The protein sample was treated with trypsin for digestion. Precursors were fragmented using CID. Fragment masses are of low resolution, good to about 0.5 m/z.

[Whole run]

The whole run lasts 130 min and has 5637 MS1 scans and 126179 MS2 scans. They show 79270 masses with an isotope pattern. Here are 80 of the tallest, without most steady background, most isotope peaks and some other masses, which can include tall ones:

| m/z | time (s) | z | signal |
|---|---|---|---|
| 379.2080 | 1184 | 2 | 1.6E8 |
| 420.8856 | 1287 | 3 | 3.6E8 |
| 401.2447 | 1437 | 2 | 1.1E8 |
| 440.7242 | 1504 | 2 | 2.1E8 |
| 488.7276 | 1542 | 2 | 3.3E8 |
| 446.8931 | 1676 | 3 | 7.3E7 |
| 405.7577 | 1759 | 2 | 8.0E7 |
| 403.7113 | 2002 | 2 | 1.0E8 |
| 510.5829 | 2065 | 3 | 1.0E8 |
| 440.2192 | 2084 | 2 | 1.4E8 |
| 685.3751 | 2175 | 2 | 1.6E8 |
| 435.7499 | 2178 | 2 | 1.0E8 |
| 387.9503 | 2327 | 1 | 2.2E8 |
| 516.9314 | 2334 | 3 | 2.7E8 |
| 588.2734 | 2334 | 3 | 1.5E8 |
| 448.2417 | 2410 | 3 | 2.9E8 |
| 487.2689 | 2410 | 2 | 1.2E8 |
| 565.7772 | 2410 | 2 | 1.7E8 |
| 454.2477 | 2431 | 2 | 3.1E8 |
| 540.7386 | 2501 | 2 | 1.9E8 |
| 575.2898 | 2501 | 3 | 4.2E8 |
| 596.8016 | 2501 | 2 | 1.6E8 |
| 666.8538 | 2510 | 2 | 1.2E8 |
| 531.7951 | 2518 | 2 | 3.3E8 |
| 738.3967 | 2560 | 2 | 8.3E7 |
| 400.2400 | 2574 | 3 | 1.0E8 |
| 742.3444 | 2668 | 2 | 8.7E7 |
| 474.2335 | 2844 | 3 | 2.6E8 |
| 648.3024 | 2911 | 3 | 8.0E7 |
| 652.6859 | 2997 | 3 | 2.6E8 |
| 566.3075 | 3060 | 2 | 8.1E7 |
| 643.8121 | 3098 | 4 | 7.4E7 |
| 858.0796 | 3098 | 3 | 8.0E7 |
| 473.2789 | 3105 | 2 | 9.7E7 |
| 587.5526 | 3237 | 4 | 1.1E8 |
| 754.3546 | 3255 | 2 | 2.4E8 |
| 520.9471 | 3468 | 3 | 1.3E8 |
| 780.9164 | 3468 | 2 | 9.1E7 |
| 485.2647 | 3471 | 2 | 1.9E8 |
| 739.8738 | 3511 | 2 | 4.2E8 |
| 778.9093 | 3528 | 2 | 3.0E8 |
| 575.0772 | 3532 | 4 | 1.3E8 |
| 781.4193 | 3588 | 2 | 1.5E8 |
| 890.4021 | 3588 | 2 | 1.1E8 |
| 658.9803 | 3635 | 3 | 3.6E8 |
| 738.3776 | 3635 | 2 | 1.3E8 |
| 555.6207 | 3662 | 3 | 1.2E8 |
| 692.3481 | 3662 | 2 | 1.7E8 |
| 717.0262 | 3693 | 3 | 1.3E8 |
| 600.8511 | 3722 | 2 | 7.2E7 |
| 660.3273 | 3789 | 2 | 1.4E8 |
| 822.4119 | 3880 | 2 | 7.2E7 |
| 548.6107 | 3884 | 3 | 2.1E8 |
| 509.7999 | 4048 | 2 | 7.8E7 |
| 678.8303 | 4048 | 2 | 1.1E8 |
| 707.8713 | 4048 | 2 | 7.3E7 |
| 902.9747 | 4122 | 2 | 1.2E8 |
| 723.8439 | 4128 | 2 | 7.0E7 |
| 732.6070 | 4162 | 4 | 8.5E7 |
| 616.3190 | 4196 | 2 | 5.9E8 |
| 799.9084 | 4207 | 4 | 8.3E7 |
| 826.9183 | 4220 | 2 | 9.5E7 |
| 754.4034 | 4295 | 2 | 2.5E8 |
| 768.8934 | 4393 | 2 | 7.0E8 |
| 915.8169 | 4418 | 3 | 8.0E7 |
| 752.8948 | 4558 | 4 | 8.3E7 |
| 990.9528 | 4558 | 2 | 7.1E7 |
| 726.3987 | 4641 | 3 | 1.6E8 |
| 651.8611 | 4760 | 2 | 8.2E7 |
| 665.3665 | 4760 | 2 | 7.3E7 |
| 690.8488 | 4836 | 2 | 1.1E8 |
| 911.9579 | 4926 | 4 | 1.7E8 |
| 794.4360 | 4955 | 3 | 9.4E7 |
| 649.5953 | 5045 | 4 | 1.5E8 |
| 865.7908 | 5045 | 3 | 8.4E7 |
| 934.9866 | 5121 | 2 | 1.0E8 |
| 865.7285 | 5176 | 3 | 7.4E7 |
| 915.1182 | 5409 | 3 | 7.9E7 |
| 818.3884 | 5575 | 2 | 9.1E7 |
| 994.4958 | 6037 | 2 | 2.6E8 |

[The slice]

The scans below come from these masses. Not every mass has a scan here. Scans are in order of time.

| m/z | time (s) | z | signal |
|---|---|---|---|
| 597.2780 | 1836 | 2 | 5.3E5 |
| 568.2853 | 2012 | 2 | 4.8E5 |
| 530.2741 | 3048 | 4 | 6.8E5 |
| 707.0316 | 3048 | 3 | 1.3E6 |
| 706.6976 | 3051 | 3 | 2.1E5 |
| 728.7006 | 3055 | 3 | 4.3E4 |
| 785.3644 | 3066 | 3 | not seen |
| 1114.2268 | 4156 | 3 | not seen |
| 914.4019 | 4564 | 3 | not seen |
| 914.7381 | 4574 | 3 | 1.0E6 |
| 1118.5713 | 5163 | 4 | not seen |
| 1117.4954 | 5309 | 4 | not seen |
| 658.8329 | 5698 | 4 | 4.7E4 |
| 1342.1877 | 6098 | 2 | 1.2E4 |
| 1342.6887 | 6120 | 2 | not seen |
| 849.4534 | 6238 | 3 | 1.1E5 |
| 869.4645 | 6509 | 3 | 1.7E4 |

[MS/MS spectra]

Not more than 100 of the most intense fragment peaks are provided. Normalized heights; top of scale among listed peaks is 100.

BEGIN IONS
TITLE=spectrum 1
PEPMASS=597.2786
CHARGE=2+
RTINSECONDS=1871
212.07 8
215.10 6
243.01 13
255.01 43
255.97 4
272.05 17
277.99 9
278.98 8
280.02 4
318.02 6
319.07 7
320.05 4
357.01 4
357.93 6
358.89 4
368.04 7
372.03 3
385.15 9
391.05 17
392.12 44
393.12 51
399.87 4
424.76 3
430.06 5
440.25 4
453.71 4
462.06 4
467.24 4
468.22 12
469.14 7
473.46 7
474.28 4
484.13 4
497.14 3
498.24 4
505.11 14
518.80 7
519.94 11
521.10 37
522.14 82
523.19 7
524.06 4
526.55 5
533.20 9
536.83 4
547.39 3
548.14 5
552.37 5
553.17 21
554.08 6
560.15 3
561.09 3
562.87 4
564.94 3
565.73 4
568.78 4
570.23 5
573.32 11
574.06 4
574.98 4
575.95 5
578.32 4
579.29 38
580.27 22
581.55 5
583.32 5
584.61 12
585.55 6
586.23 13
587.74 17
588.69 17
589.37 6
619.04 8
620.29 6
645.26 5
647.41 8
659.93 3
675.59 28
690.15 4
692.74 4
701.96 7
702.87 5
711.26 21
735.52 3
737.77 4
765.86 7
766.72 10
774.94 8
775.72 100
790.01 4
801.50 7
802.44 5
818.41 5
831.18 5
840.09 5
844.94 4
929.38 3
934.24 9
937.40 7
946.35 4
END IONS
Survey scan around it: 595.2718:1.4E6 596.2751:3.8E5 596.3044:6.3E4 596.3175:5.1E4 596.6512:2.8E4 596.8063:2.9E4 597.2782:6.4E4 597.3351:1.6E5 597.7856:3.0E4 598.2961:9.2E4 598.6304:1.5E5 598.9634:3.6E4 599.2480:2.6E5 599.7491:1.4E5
Interpretation: unknown

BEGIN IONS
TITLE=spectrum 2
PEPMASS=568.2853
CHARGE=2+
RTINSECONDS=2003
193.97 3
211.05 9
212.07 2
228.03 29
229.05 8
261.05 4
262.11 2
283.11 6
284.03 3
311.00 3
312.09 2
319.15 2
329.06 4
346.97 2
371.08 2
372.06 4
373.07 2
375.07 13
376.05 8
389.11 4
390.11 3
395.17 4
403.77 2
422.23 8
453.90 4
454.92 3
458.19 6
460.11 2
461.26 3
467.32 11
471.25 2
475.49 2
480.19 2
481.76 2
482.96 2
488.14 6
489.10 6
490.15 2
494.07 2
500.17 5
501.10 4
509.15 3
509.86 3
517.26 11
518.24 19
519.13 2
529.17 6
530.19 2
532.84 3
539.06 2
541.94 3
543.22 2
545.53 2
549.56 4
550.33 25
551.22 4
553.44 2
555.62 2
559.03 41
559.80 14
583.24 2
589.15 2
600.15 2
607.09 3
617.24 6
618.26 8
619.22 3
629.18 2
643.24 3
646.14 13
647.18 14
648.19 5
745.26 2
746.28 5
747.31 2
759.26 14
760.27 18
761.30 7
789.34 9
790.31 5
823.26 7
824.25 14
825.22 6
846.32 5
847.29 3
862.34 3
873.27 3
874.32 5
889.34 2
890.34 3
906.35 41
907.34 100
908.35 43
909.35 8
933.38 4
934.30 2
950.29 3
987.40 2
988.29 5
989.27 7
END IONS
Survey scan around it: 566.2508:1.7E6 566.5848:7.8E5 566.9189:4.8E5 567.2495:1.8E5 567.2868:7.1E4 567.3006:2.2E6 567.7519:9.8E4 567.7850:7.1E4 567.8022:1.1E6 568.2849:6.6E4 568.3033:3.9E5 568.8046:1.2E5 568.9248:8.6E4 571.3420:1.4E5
Interpretation: DLM(+15.99)LEEKNK
Estimated confidence: 99%
Annotation: [(261.05, "y2"), (389.11, "y3"), (518.24, "y4"), (647.18, "y5"), (760.27, "y6"), (907.34, "y7"), (229.05, "b2"), (376.05, "b3"), (618.26, "b5"), (989.27, "b8"), (500.17, "y4-H2O"), (629.18, "y5-H2O"), (889.34, "y7-H2O"), (890.34, "y7-NH3"), (211.05, "b2-H2O"), (600.15, "b5-H2O"), (559.03, "precursor-H2O++"), (519.13, "y4 isotope"), (619.22, "b5 isotope"), (648.19, "y5 isotope"), (761.30, "y6 isotope"), (908.35, "y7 isotope")]

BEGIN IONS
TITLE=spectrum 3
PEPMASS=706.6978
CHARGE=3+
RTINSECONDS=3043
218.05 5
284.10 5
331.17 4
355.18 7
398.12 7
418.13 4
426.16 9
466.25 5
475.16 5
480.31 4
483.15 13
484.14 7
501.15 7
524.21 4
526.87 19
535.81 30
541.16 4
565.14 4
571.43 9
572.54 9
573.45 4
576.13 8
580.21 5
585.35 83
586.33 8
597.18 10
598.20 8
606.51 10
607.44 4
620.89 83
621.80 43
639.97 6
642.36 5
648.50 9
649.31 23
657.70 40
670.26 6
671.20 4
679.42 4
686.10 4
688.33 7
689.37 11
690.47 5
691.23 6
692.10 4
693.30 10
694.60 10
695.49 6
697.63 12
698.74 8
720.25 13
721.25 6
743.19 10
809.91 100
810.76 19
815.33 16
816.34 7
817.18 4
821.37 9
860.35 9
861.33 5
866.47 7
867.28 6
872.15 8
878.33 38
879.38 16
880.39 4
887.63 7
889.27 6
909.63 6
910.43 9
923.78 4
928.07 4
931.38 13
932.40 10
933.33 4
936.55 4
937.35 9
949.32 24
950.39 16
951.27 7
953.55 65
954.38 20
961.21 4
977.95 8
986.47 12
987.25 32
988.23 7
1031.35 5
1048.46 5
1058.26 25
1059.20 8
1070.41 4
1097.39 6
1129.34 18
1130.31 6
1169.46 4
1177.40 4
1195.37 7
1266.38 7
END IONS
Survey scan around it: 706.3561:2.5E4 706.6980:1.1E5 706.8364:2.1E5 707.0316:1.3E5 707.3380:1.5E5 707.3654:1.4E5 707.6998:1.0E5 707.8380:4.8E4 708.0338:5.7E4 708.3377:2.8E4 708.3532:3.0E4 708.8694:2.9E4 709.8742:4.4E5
Interpretation: RGHVFEESQVAGTPMFVVK
Estimated confidence: 99%
Annotation: [(720.25, "y6"), (821.37, "y7"), (878.33, "y8"), (949.32, "y9"), (1048.46, "y10"), (597.18, "b5"), (1070.41, "b9"), (535.81, "b9++"), (1169.46, "b10"), (585.35, "b10++"), (620.89, "b11++"), (649.31, "b12++"), (937.35, "b17++"), (986.47, "b18++"), (860.35, "y8-H2O"), (526.87, "b9-H2O++"), (721.25, "y6 isotope"), (879.38, "y8 isotope"), (950.39, "y9 isotope")]

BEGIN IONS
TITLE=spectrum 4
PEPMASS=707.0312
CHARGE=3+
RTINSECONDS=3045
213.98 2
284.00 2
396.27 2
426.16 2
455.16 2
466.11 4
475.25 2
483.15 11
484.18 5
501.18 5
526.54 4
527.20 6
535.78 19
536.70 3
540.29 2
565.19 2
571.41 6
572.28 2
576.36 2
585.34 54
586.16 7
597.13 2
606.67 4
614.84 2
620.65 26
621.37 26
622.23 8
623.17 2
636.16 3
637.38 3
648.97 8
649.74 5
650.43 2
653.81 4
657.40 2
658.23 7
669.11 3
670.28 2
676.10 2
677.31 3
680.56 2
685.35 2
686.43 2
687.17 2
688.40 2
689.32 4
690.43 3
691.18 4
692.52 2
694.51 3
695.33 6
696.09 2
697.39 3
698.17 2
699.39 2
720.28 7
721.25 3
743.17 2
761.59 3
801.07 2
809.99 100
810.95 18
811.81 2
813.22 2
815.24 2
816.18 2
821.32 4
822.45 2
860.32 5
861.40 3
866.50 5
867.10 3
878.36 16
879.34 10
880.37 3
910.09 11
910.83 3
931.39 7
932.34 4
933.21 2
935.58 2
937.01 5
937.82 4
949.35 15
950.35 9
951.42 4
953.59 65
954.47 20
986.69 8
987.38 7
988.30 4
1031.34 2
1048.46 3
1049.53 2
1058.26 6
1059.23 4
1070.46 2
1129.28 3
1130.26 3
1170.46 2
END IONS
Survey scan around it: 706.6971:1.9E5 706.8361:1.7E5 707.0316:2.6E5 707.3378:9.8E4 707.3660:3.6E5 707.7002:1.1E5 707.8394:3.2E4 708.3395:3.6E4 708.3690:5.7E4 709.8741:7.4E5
Interpretation: RGHVFEESQVAGTPMFVVK selected as M+1
Estimated confidence: 90%
Annotation: [(720.28, "y6"), (821.32, "y7"), (878.36, "y8"), (949.35, "y9"), (1048.46, "y10"), (597.13, "b5"), (1070.46, "b9"), (535.78, "b9++"), (585.34, "b10++"), (620.65, "b11++"), (721.25, "y6 isotope"), (822.45, "y7 isotope"), (879.34, "y8 isotope"), (950.35, "y9 isotope"), (1049.53, "y10 isotope")]

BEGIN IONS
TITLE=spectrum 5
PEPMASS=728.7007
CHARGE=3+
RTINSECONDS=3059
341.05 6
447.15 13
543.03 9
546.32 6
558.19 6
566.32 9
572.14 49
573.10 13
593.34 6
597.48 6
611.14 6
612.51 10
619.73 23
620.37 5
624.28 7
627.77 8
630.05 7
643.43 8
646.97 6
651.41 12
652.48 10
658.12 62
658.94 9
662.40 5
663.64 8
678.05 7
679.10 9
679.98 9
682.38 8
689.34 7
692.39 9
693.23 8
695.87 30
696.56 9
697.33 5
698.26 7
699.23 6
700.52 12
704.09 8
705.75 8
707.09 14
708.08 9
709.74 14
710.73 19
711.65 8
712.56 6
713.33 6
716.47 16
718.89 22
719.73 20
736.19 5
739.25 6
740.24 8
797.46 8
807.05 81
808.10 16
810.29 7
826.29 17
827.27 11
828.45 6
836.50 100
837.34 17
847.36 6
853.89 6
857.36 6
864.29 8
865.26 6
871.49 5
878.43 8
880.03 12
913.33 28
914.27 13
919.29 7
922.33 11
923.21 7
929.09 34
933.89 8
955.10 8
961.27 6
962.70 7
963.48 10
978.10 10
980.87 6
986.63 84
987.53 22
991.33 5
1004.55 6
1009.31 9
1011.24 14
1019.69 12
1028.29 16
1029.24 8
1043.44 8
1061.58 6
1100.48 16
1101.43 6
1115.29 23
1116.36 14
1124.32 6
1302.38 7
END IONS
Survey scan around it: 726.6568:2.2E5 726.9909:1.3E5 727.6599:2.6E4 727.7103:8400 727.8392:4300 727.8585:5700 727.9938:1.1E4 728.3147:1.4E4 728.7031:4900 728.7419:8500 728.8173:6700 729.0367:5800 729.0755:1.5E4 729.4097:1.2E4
Interpretation: VLDTHADSGDLPVSLMKEEK
Estimated confidence: 99%
Annotation: [(963.48, "y8"), (929.09, "y17++"), (986.63, "y18++"), (658.12, "y18+++"), (695.87, "y19+++"), (566.32, "b5"), (826.29, "b16++"), (955.10, "b18++"), (1019.69, "b19++"), (1043.44, "y19++ or y9-NH3")]

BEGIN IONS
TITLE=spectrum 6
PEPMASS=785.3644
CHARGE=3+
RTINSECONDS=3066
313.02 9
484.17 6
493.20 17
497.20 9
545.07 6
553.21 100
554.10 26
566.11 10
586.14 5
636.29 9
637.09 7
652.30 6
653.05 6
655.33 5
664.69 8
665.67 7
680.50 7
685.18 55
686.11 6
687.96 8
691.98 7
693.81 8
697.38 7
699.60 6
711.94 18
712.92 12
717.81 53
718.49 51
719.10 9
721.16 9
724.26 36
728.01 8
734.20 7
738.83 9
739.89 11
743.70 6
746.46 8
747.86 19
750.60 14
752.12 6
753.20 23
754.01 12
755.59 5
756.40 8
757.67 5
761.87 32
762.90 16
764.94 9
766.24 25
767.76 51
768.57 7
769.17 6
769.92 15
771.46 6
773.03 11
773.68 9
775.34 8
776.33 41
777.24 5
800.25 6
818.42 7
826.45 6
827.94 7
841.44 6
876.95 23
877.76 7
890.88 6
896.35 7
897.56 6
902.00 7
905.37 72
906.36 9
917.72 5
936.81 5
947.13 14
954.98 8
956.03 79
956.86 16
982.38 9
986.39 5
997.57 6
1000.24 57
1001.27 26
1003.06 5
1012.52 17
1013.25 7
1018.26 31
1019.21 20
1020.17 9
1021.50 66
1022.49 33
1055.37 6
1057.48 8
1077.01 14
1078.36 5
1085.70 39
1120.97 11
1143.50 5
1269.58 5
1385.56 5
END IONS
Interpretation: LAQMTGTEYMQDPDEEALRR
Estimated confidence: 99%
Annotation: [(493.20, "y8++"), (680.50, "y11++"), (761.87, "y12++"), (826.45, "y13++"), (876.95, "y14++"), (905.37, "y15++"), (1021.50, "y17++"), (1085.70, "y18++"), (724.26, "y18+++"), (1120.97, "y19++"), (747.86, "y19+++"), (685.18, "b12++"), (756.40, "y6-NH3"), (313.02, "b3 or y2-H2O"), (947.13, "b17-H2O++ or y16-H2O++"), (956.03, "y16++ or b17++"), (1012.52, "b18++ or y17-H2O++")]

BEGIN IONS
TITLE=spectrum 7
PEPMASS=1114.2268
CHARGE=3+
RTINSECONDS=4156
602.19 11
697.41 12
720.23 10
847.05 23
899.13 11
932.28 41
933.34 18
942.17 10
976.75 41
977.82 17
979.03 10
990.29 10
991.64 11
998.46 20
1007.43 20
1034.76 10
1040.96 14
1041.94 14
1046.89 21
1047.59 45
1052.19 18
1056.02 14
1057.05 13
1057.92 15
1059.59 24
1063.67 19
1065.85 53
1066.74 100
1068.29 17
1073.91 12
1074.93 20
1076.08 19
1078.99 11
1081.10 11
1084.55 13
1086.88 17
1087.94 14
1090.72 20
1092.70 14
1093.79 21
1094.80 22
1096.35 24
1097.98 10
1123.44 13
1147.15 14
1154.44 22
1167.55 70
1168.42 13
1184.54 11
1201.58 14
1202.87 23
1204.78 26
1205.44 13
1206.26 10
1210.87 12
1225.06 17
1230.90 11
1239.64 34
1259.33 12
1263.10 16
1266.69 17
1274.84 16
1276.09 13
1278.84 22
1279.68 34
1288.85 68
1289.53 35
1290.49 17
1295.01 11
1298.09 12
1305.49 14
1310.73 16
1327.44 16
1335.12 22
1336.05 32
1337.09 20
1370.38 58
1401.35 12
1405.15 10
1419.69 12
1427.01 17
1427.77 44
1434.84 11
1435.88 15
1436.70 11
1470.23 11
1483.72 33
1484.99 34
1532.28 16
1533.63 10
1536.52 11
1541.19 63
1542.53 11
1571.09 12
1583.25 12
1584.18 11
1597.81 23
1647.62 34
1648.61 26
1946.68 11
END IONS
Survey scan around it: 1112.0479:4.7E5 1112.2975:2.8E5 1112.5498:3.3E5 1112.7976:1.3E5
Interpretation: IRAESYPDSSTLVIDVAERDDSGVYNINLK selected as M+1
Estimated confidence: 40%
Other contenders: IRAESYPDSSTLVIDVAERDDSGVYNIN(+0.98)LK - 30%; IRAESYPDSSTLVIDVAERDDSGVYN(+0.98)INLK - 10%
Annotation for the leading candidate: [(1007.43, "y9"), (697.41, "y12++"), (847.05, "y15++"), (1066.74, "y19++"), (1204.78, "y22++"), (1310.73, "y24++"), (1435.88, "y26++"), (720.23, "b6"), (932.28, "b8"), (1419.69, "b13"), (1647.62, "b15"), (1052.19, "b19++"), (1167.55, "b21++"), (1210.87, "b22++"), (1288.85, "b24++"), (1370.38, "b25++"), (1483.72, "b27++"), (1541.19, "b28++"), (1279.68, "b24-H2O++"), (933.34, "b8 isotope"), (1648.61, "b15 isotope")]

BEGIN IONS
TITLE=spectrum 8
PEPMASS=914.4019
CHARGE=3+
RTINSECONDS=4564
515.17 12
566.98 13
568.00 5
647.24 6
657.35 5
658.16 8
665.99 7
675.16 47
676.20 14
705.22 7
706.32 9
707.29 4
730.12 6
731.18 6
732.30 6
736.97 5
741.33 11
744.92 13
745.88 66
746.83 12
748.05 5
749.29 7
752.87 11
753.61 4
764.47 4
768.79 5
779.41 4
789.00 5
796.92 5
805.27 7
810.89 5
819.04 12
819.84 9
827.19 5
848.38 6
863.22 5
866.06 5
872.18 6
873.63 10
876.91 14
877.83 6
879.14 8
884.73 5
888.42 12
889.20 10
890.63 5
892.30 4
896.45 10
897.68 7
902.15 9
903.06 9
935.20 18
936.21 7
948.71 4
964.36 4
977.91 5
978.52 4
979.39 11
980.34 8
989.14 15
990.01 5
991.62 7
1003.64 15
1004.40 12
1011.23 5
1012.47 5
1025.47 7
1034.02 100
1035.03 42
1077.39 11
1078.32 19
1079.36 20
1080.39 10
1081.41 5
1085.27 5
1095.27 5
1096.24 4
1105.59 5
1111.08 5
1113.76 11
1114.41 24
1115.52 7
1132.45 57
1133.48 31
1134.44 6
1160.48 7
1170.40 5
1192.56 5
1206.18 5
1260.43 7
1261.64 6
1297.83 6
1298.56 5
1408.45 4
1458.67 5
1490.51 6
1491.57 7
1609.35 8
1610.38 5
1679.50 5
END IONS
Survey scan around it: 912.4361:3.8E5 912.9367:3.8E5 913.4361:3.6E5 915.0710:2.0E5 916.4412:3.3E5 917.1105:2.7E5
Interpretation: LC(+57.02)QLC(+57.02)PGC(+57.02)GC(+57.02)SSTQPFFGYVGAFK
Estimated confidence: 90%
Annotation: [(888.42, "y8"), (1132.45, "y10"), (566.98, "y10++"), (1260.43, "y11"), (848.38, "y15++"), (876.91, "y16++"), (1034.02, "y19++"), (1113.76, "y20++"), (1170.40, "y21++"), (515.17, "b4"), (675.16, "b5"), (989.14, "b8"), (1609.35, "b14"), (805.27, "b14++"), (1160.48, "b20++"), (658.16, "b5-NH3"), (741.33, "y7 or b13++"), (676.20, "b5 isotope"), (990.01, "b8 isotope"), (1133.48, "y10 isotope"), (1610.38, "b14 isotope")]

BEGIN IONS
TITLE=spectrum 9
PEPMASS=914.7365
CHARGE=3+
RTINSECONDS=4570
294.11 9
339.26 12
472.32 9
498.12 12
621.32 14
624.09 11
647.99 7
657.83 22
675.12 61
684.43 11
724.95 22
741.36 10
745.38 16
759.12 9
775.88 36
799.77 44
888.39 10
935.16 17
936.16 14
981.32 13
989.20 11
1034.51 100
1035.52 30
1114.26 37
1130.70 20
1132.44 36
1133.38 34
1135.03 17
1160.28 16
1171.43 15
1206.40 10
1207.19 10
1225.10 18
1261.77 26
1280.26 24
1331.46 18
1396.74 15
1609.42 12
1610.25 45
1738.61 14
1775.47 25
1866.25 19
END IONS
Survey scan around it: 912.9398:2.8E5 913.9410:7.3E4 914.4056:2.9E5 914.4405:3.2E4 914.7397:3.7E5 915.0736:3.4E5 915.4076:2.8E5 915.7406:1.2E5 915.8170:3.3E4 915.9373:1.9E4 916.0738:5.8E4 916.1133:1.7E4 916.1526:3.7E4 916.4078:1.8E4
Interpretation: LC(+57.02)QLC(+57.02)PGC(+57.02)GC(+57.02)SSTQPFFGYVGAFK selected as M+1
Estimated confidence: 60%
Other contenders: LC(+57.02)QLC(+57.02)PGC(+57.02)GC(+57.02)SSTQ(+0.98)PFFGYVGAFK - 25%
The extra dalton could be deamidation or an isotope peak.
Annotation for the leading candidate: [(294.11, "y2"), (684.43, "y6"), (888.39, "y8"), (1132.44, "y10"), (724.95, "y13++"), (1114.26, "y20++"), (675.12, "b5"), (989.20, "b8"), (1206.40, "b10"), (1609.42, "b14"), (1160.28, "b20++"), (498.12, "b4-NH3"), (741.36, "y7 or b13++")]

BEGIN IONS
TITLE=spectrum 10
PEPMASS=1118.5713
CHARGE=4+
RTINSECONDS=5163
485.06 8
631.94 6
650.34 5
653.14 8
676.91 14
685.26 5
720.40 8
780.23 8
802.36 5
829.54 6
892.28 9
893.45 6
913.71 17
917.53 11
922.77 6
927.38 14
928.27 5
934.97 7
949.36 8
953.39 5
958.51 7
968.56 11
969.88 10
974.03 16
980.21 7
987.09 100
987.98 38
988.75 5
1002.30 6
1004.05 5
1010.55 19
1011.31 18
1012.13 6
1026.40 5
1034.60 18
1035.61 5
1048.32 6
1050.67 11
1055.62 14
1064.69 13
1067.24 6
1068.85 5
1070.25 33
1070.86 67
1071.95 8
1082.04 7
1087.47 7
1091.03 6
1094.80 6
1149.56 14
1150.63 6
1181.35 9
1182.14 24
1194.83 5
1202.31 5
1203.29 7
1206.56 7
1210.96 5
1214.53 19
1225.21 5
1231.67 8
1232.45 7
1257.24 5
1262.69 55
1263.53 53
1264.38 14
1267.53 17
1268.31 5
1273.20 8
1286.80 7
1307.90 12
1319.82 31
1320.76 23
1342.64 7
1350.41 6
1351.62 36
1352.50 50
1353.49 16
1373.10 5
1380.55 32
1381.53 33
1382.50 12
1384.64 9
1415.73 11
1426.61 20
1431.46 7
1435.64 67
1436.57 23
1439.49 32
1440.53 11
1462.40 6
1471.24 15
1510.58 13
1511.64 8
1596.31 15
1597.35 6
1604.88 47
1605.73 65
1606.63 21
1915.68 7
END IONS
Interpretation: IIQEEKLPVVLPEDTEIYMYEASEETVIEEEHVTLPQK
Estimated confidence: 90%
Annotation: [(685.26, "y6"), (1034.60, "y18++"), (1181.35, "y20++"), (1319.82, "y22++"), (1384.64, "y23++"), (1605.73, "y27++"), (1070.86, "y27+++"), (1415.73, "y36+++"), (1050.67, "b9"), (1149.56, "b10"), (1262.69, "b11"), (631.94, "b11++"), (974.03, "b17++"), (1055.62, "b18++"), (1267.53, "b21++"), (1596.31, "y27-H2O++"), (1150.63, "b10 isotope"), (1263.53, "b11 isotope")]

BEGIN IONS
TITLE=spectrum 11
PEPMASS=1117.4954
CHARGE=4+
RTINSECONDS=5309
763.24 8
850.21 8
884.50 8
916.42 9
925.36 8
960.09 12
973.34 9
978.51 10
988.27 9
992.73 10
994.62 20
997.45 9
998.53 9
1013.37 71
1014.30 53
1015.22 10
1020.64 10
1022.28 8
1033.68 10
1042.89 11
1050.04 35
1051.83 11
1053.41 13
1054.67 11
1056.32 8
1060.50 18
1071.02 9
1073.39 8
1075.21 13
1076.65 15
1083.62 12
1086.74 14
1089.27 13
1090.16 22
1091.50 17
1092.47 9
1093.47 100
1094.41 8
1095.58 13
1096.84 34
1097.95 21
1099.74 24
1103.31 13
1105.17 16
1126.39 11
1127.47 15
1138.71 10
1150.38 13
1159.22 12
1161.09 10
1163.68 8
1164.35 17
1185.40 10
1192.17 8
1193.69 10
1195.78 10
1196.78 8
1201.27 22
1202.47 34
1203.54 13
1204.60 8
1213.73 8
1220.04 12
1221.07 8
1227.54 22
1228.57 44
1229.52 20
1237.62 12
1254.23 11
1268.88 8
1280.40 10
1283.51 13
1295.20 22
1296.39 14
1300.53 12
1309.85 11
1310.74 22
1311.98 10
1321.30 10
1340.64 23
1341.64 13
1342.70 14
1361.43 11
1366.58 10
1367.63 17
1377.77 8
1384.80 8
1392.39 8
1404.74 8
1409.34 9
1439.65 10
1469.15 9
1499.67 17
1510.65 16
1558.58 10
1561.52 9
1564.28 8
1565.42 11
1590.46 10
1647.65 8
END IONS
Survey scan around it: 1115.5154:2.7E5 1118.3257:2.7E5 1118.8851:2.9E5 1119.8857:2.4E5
Interpretation: TMGHQWYWSYEYTDYEDLCFDSYMIPTNDLKPGELR
Estimated confidence: 35%
Annotation: [(1050.04, "y18++"), (1164.35, "y20++"), (1228.57, "y21++"), (1499.67, "y25++"), (1564.28, "y26++"), (1340.64, "b10"), (1073.39, "b8-NH3"), (1367.63, "b21++ or y23++"), (1341.64, "b10 isotope")]

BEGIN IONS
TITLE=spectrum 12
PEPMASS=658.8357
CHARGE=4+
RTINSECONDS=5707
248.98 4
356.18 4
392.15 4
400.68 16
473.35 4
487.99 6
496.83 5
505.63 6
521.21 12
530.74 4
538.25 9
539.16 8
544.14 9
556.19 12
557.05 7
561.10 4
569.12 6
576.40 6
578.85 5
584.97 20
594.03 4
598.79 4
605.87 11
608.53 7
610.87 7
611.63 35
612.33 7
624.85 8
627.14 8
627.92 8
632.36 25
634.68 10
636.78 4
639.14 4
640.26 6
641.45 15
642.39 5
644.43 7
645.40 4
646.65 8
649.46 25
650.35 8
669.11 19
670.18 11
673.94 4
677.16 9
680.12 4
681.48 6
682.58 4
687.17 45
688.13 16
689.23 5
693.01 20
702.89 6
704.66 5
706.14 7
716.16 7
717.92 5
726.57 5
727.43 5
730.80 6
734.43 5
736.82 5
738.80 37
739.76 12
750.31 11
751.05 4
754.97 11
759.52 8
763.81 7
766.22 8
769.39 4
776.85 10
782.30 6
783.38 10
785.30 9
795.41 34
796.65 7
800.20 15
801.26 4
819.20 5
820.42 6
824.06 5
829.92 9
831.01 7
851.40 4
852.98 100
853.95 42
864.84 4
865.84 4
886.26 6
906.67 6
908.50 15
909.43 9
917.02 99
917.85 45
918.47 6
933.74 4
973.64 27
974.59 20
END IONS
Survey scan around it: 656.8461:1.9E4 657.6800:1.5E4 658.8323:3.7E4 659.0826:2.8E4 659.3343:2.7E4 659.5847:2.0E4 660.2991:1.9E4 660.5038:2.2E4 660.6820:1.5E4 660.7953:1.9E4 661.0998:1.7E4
Interpretation: QNLSIMIQDLDIMMLTFHHFGK
Estimated confidence: 99%
Annotation: [(738.80, "y12++"), (795.41, "y13++"), (852.98, "y14++"), (917.02, "y15++"), (611.63, "y15+++"), (973.64, "y16++"), (649.46, "y16+++"), (356.18, "b3"), (556.19, "b5"), (687.17, "b6"), (800.20, "b7"), (538.25, "b5-H2O"), (669.11, "b6-H2O"), (693.01, "b12++ or y17+++"), (670.18, "b6-H2O isotope"), (688.13, "b6 isotope"), (801.26, "b7 isotope")]

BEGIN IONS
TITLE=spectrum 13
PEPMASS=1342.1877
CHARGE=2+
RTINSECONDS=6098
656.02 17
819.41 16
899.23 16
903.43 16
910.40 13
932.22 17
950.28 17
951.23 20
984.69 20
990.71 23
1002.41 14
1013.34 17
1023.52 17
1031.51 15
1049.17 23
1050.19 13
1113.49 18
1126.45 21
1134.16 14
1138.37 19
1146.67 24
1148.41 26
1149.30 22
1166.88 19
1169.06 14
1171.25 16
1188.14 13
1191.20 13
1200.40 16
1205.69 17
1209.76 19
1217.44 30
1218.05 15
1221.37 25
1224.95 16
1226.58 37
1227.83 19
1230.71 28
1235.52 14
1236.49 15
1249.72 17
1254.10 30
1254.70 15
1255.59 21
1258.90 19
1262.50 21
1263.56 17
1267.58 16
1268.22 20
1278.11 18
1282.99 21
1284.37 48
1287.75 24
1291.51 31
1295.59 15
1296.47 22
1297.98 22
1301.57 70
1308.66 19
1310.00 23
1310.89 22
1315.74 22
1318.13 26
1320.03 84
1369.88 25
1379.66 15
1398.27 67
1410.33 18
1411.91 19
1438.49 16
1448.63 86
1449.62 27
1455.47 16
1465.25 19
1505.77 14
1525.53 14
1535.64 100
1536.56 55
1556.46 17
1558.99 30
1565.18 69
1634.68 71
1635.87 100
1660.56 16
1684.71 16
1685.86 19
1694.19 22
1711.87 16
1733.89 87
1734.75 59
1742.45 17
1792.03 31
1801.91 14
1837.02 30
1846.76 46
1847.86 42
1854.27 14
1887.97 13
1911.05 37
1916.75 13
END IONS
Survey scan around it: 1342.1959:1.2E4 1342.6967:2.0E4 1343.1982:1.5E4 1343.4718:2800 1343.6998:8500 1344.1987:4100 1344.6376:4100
Interpretation: YSPDC(+57.02)TIIVVSNPVDILTYVTWK
Estimated confidence: 99%
Annotation: [(910.40, "y7"), (1023.52, "y8"), (1138.37, "y9"), (1448.63, "y12"), (1535.64, "y13"), (1634.68, "y14"), (1733.89, "y15"), (1846.76, "y16"), (950.28, "b8"), (1049.17, "b9"), (1148.41, "b10"), (1235.52, "b11"), (1660.56, "b15"), (932.22, "b8-H2O"), (1217.44, "b11-H2O or y21++"), (1050.19, "b9 isotope"), (1149.30, "b10 isotope"), (1449.62, "y12 isotope"), (1536.56, "y13 isotope"), (1734.75, "y15 isotope"), (1847.86, "y16 isotope")]

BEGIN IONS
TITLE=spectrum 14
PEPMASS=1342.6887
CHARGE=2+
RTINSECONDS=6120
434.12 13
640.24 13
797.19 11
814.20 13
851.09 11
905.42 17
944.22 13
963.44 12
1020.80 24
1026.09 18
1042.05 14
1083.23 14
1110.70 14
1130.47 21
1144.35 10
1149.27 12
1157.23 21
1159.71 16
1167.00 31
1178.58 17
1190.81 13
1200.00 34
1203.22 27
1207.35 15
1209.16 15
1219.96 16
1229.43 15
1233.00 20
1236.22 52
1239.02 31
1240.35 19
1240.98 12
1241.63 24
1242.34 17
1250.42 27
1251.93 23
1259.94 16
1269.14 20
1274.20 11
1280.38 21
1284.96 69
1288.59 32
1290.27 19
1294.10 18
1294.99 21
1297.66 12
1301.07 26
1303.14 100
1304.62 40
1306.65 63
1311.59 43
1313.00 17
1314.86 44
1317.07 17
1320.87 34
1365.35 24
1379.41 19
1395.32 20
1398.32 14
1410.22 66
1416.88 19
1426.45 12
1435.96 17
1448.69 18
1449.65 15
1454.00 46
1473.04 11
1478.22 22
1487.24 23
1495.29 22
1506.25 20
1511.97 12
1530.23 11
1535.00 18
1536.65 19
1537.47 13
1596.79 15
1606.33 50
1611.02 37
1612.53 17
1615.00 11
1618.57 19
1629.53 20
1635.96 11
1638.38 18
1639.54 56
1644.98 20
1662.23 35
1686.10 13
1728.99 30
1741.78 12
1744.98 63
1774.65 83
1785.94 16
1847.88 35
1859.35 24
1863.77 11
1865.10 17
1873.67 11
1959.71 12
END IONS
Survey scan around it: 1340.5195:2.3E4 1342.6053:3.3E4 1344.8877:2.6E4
Interpretation: unknown

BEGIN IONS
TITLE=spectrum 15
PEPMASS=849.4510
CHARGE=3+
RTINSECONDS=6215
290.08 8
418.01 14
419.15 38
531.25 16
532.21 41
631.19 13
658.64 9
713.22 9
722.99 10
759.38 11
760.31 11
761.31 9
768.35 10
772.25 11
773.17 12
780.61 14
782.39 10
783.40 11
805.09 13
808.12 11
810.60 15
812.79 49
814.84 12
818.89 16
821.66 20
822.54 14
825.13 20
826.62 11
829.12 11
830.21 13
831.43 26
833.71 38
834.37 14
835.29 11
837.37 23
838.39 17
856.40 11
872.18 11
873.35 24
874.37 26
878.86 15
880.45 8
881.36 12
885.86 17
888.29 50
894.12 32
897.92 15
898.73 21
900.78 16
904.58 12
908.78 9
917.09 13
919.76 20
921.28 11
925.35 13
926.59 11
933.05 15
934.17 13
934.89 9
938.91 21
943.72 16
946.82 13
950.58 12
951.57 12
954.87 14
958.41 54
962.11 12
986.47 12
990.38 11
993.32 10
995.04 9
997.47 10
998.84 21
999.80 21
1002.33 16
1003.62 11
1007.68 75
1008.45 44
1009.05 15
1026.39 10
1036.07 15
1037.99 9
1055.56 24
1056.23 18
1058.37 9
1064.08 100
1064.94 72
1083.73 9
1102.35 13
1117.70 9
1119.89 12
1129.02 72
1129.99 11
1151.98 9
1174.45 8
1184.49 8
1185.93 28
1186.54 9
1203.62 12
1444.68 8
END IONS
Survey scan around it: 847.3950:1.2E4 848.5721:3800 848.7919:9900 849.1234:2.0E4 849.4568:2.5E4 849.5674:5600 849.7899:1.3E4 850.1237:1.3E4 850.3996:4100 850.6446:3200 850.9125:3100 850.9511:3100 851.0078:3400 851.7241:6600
Interpretation: ELFLKEEISLLEDLNQVIEN(+0.98)R selected as M+1
Estimated confidence: 90%
Annotation: [(290.08, "y2"), (419.15, "y3"), (532.21, "y4"), (759.38, "y6"), (873.35, "y7"), (986.47, "y8"), (829.12, "y14++"), (1151.98, "y19++"), (760.31, "b6"), (658.64, "b11++"), (1444.68, "b12"), (722.99, "b12++"), (780.61, "b13++"), (894.12, "b15++"), (1007.68, "b17++"), (1064.08, "b18++"), (1129.02, "b19++"), (856.40, "y7-NH3"), (631.19, "y5 or b5"), (958.41, "y16++ or b16++")]

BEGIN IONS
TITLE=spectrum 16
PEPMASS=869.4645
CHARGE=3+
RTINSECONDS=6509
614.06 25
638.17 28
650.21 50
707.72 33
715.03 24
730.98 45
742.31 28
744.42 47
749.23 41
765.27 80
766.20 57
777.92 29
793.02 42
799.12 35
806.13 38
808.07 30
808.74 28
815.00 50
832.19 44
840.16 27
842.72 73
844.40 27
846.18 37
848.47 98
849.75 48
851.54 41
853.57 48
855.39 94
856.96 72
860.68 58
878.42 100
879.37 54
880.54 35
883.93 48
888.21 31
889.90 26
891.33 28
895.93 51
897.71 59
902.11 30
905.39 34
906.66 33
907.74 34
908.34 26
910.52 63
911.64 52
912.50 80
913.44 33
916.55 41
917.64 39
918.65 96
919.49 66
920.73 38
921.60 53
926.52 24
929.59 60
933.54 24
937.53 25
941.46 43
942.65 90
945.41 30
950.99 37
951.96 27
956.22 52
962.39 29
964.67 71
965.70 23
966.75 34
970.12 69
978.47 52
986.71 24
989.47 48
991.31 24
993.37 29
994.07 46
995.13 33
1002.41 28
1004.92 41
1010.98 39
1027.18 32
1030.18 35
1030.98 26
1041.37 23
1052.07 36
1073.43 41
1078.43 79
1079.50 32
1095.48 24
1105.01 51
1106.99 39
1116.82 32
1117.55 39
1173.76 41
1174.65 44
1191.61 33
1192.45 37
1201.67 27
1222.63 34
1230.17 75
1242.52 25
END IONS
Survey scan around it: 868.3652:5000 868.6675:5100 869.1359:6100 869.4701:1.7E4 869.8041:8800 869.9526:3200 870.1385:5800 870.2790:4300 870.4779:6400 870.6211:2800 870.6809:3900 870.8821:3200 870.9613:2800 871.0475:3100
Interpretation: IEKELEAVC(+57.02)QDVLSLLDNYLIK selected as M+1
Estimated confidence: 90%
Annotation: [(650.21, "y5"), (765.27, "y6"), (878.42, "y7"), (991.31, "y8"), (1078.43, "y9"), (1191.61, "y10"), (742.31, "b6"), (912.50, "b8"), (707.72, "b12++"), (808.07, "b14++"), (978.47, "b17++"), (1173.76, "b20++"), (1230.17, "b21++"), (879.37, "y7 isotope"), (913.44, "b8 isotope"), (1079.50, "y9 isotope")]

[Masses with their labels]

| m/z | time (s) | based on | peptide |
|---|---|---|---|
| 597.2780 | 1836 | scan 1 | unlabelled |
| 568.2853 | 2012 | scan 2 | DLM(+15.99)LEEKNK |
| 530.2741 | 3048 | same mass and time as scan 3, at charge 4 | RGHVFEESQVAGTPMFVVK |
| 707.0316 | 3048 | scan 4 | RGHVFEESQVAGTPMFVVK selected as M+1 |
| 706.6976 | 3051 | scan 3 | RGHVFEESQVAGTPMFVVK |
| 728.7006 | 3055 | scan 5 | VLDTHADSGDLPVSLMKEEK |
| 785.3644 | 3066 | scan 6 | LAQMTGTEYMQDPDEEALRR |
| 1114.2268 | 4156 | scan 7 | IRAESYPDSSTLVIDVAERDDSGVYNINLK selected as M+1 (only a guess) |
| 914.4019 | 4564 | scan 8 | LC(+57.02)QLC(+57.02)PGC(+57.02)GC(+57.02)SSTQPFFGYVGAFK |
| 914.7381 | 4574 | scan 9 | LC(+57.02)QLC(+57.02)PGC(+57.02)GC(+57.02)SSTQPFFGYVGAFK selected as M+1 (uncertain) |
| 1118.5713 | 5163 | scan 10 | IIQEEKLPVVLPEDTEIYMYEASEETVIEEEHVTLPQK |
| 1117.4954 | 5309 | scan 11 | TMGHQWYWSYEYTDYEDLCFDSYMIPTNDLKPGELR (only a guess) |
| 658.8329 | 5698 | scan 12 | QNLSIMIQDLDIMMLTFHHFGK |
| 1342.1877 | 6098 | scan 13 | YSPDC(+57.02)TIIVVSNPVDILTYVTWK |
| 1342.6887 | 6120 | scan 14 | unlabelled |
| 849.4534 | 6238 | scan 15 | ELFLKEEISLLEDLNQVIEN(+0.98)R selected as M+1 |
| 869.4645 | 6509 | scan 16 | IEKELEAVC(+57.02)QDVLSLLDNYLIK selected as M+1 |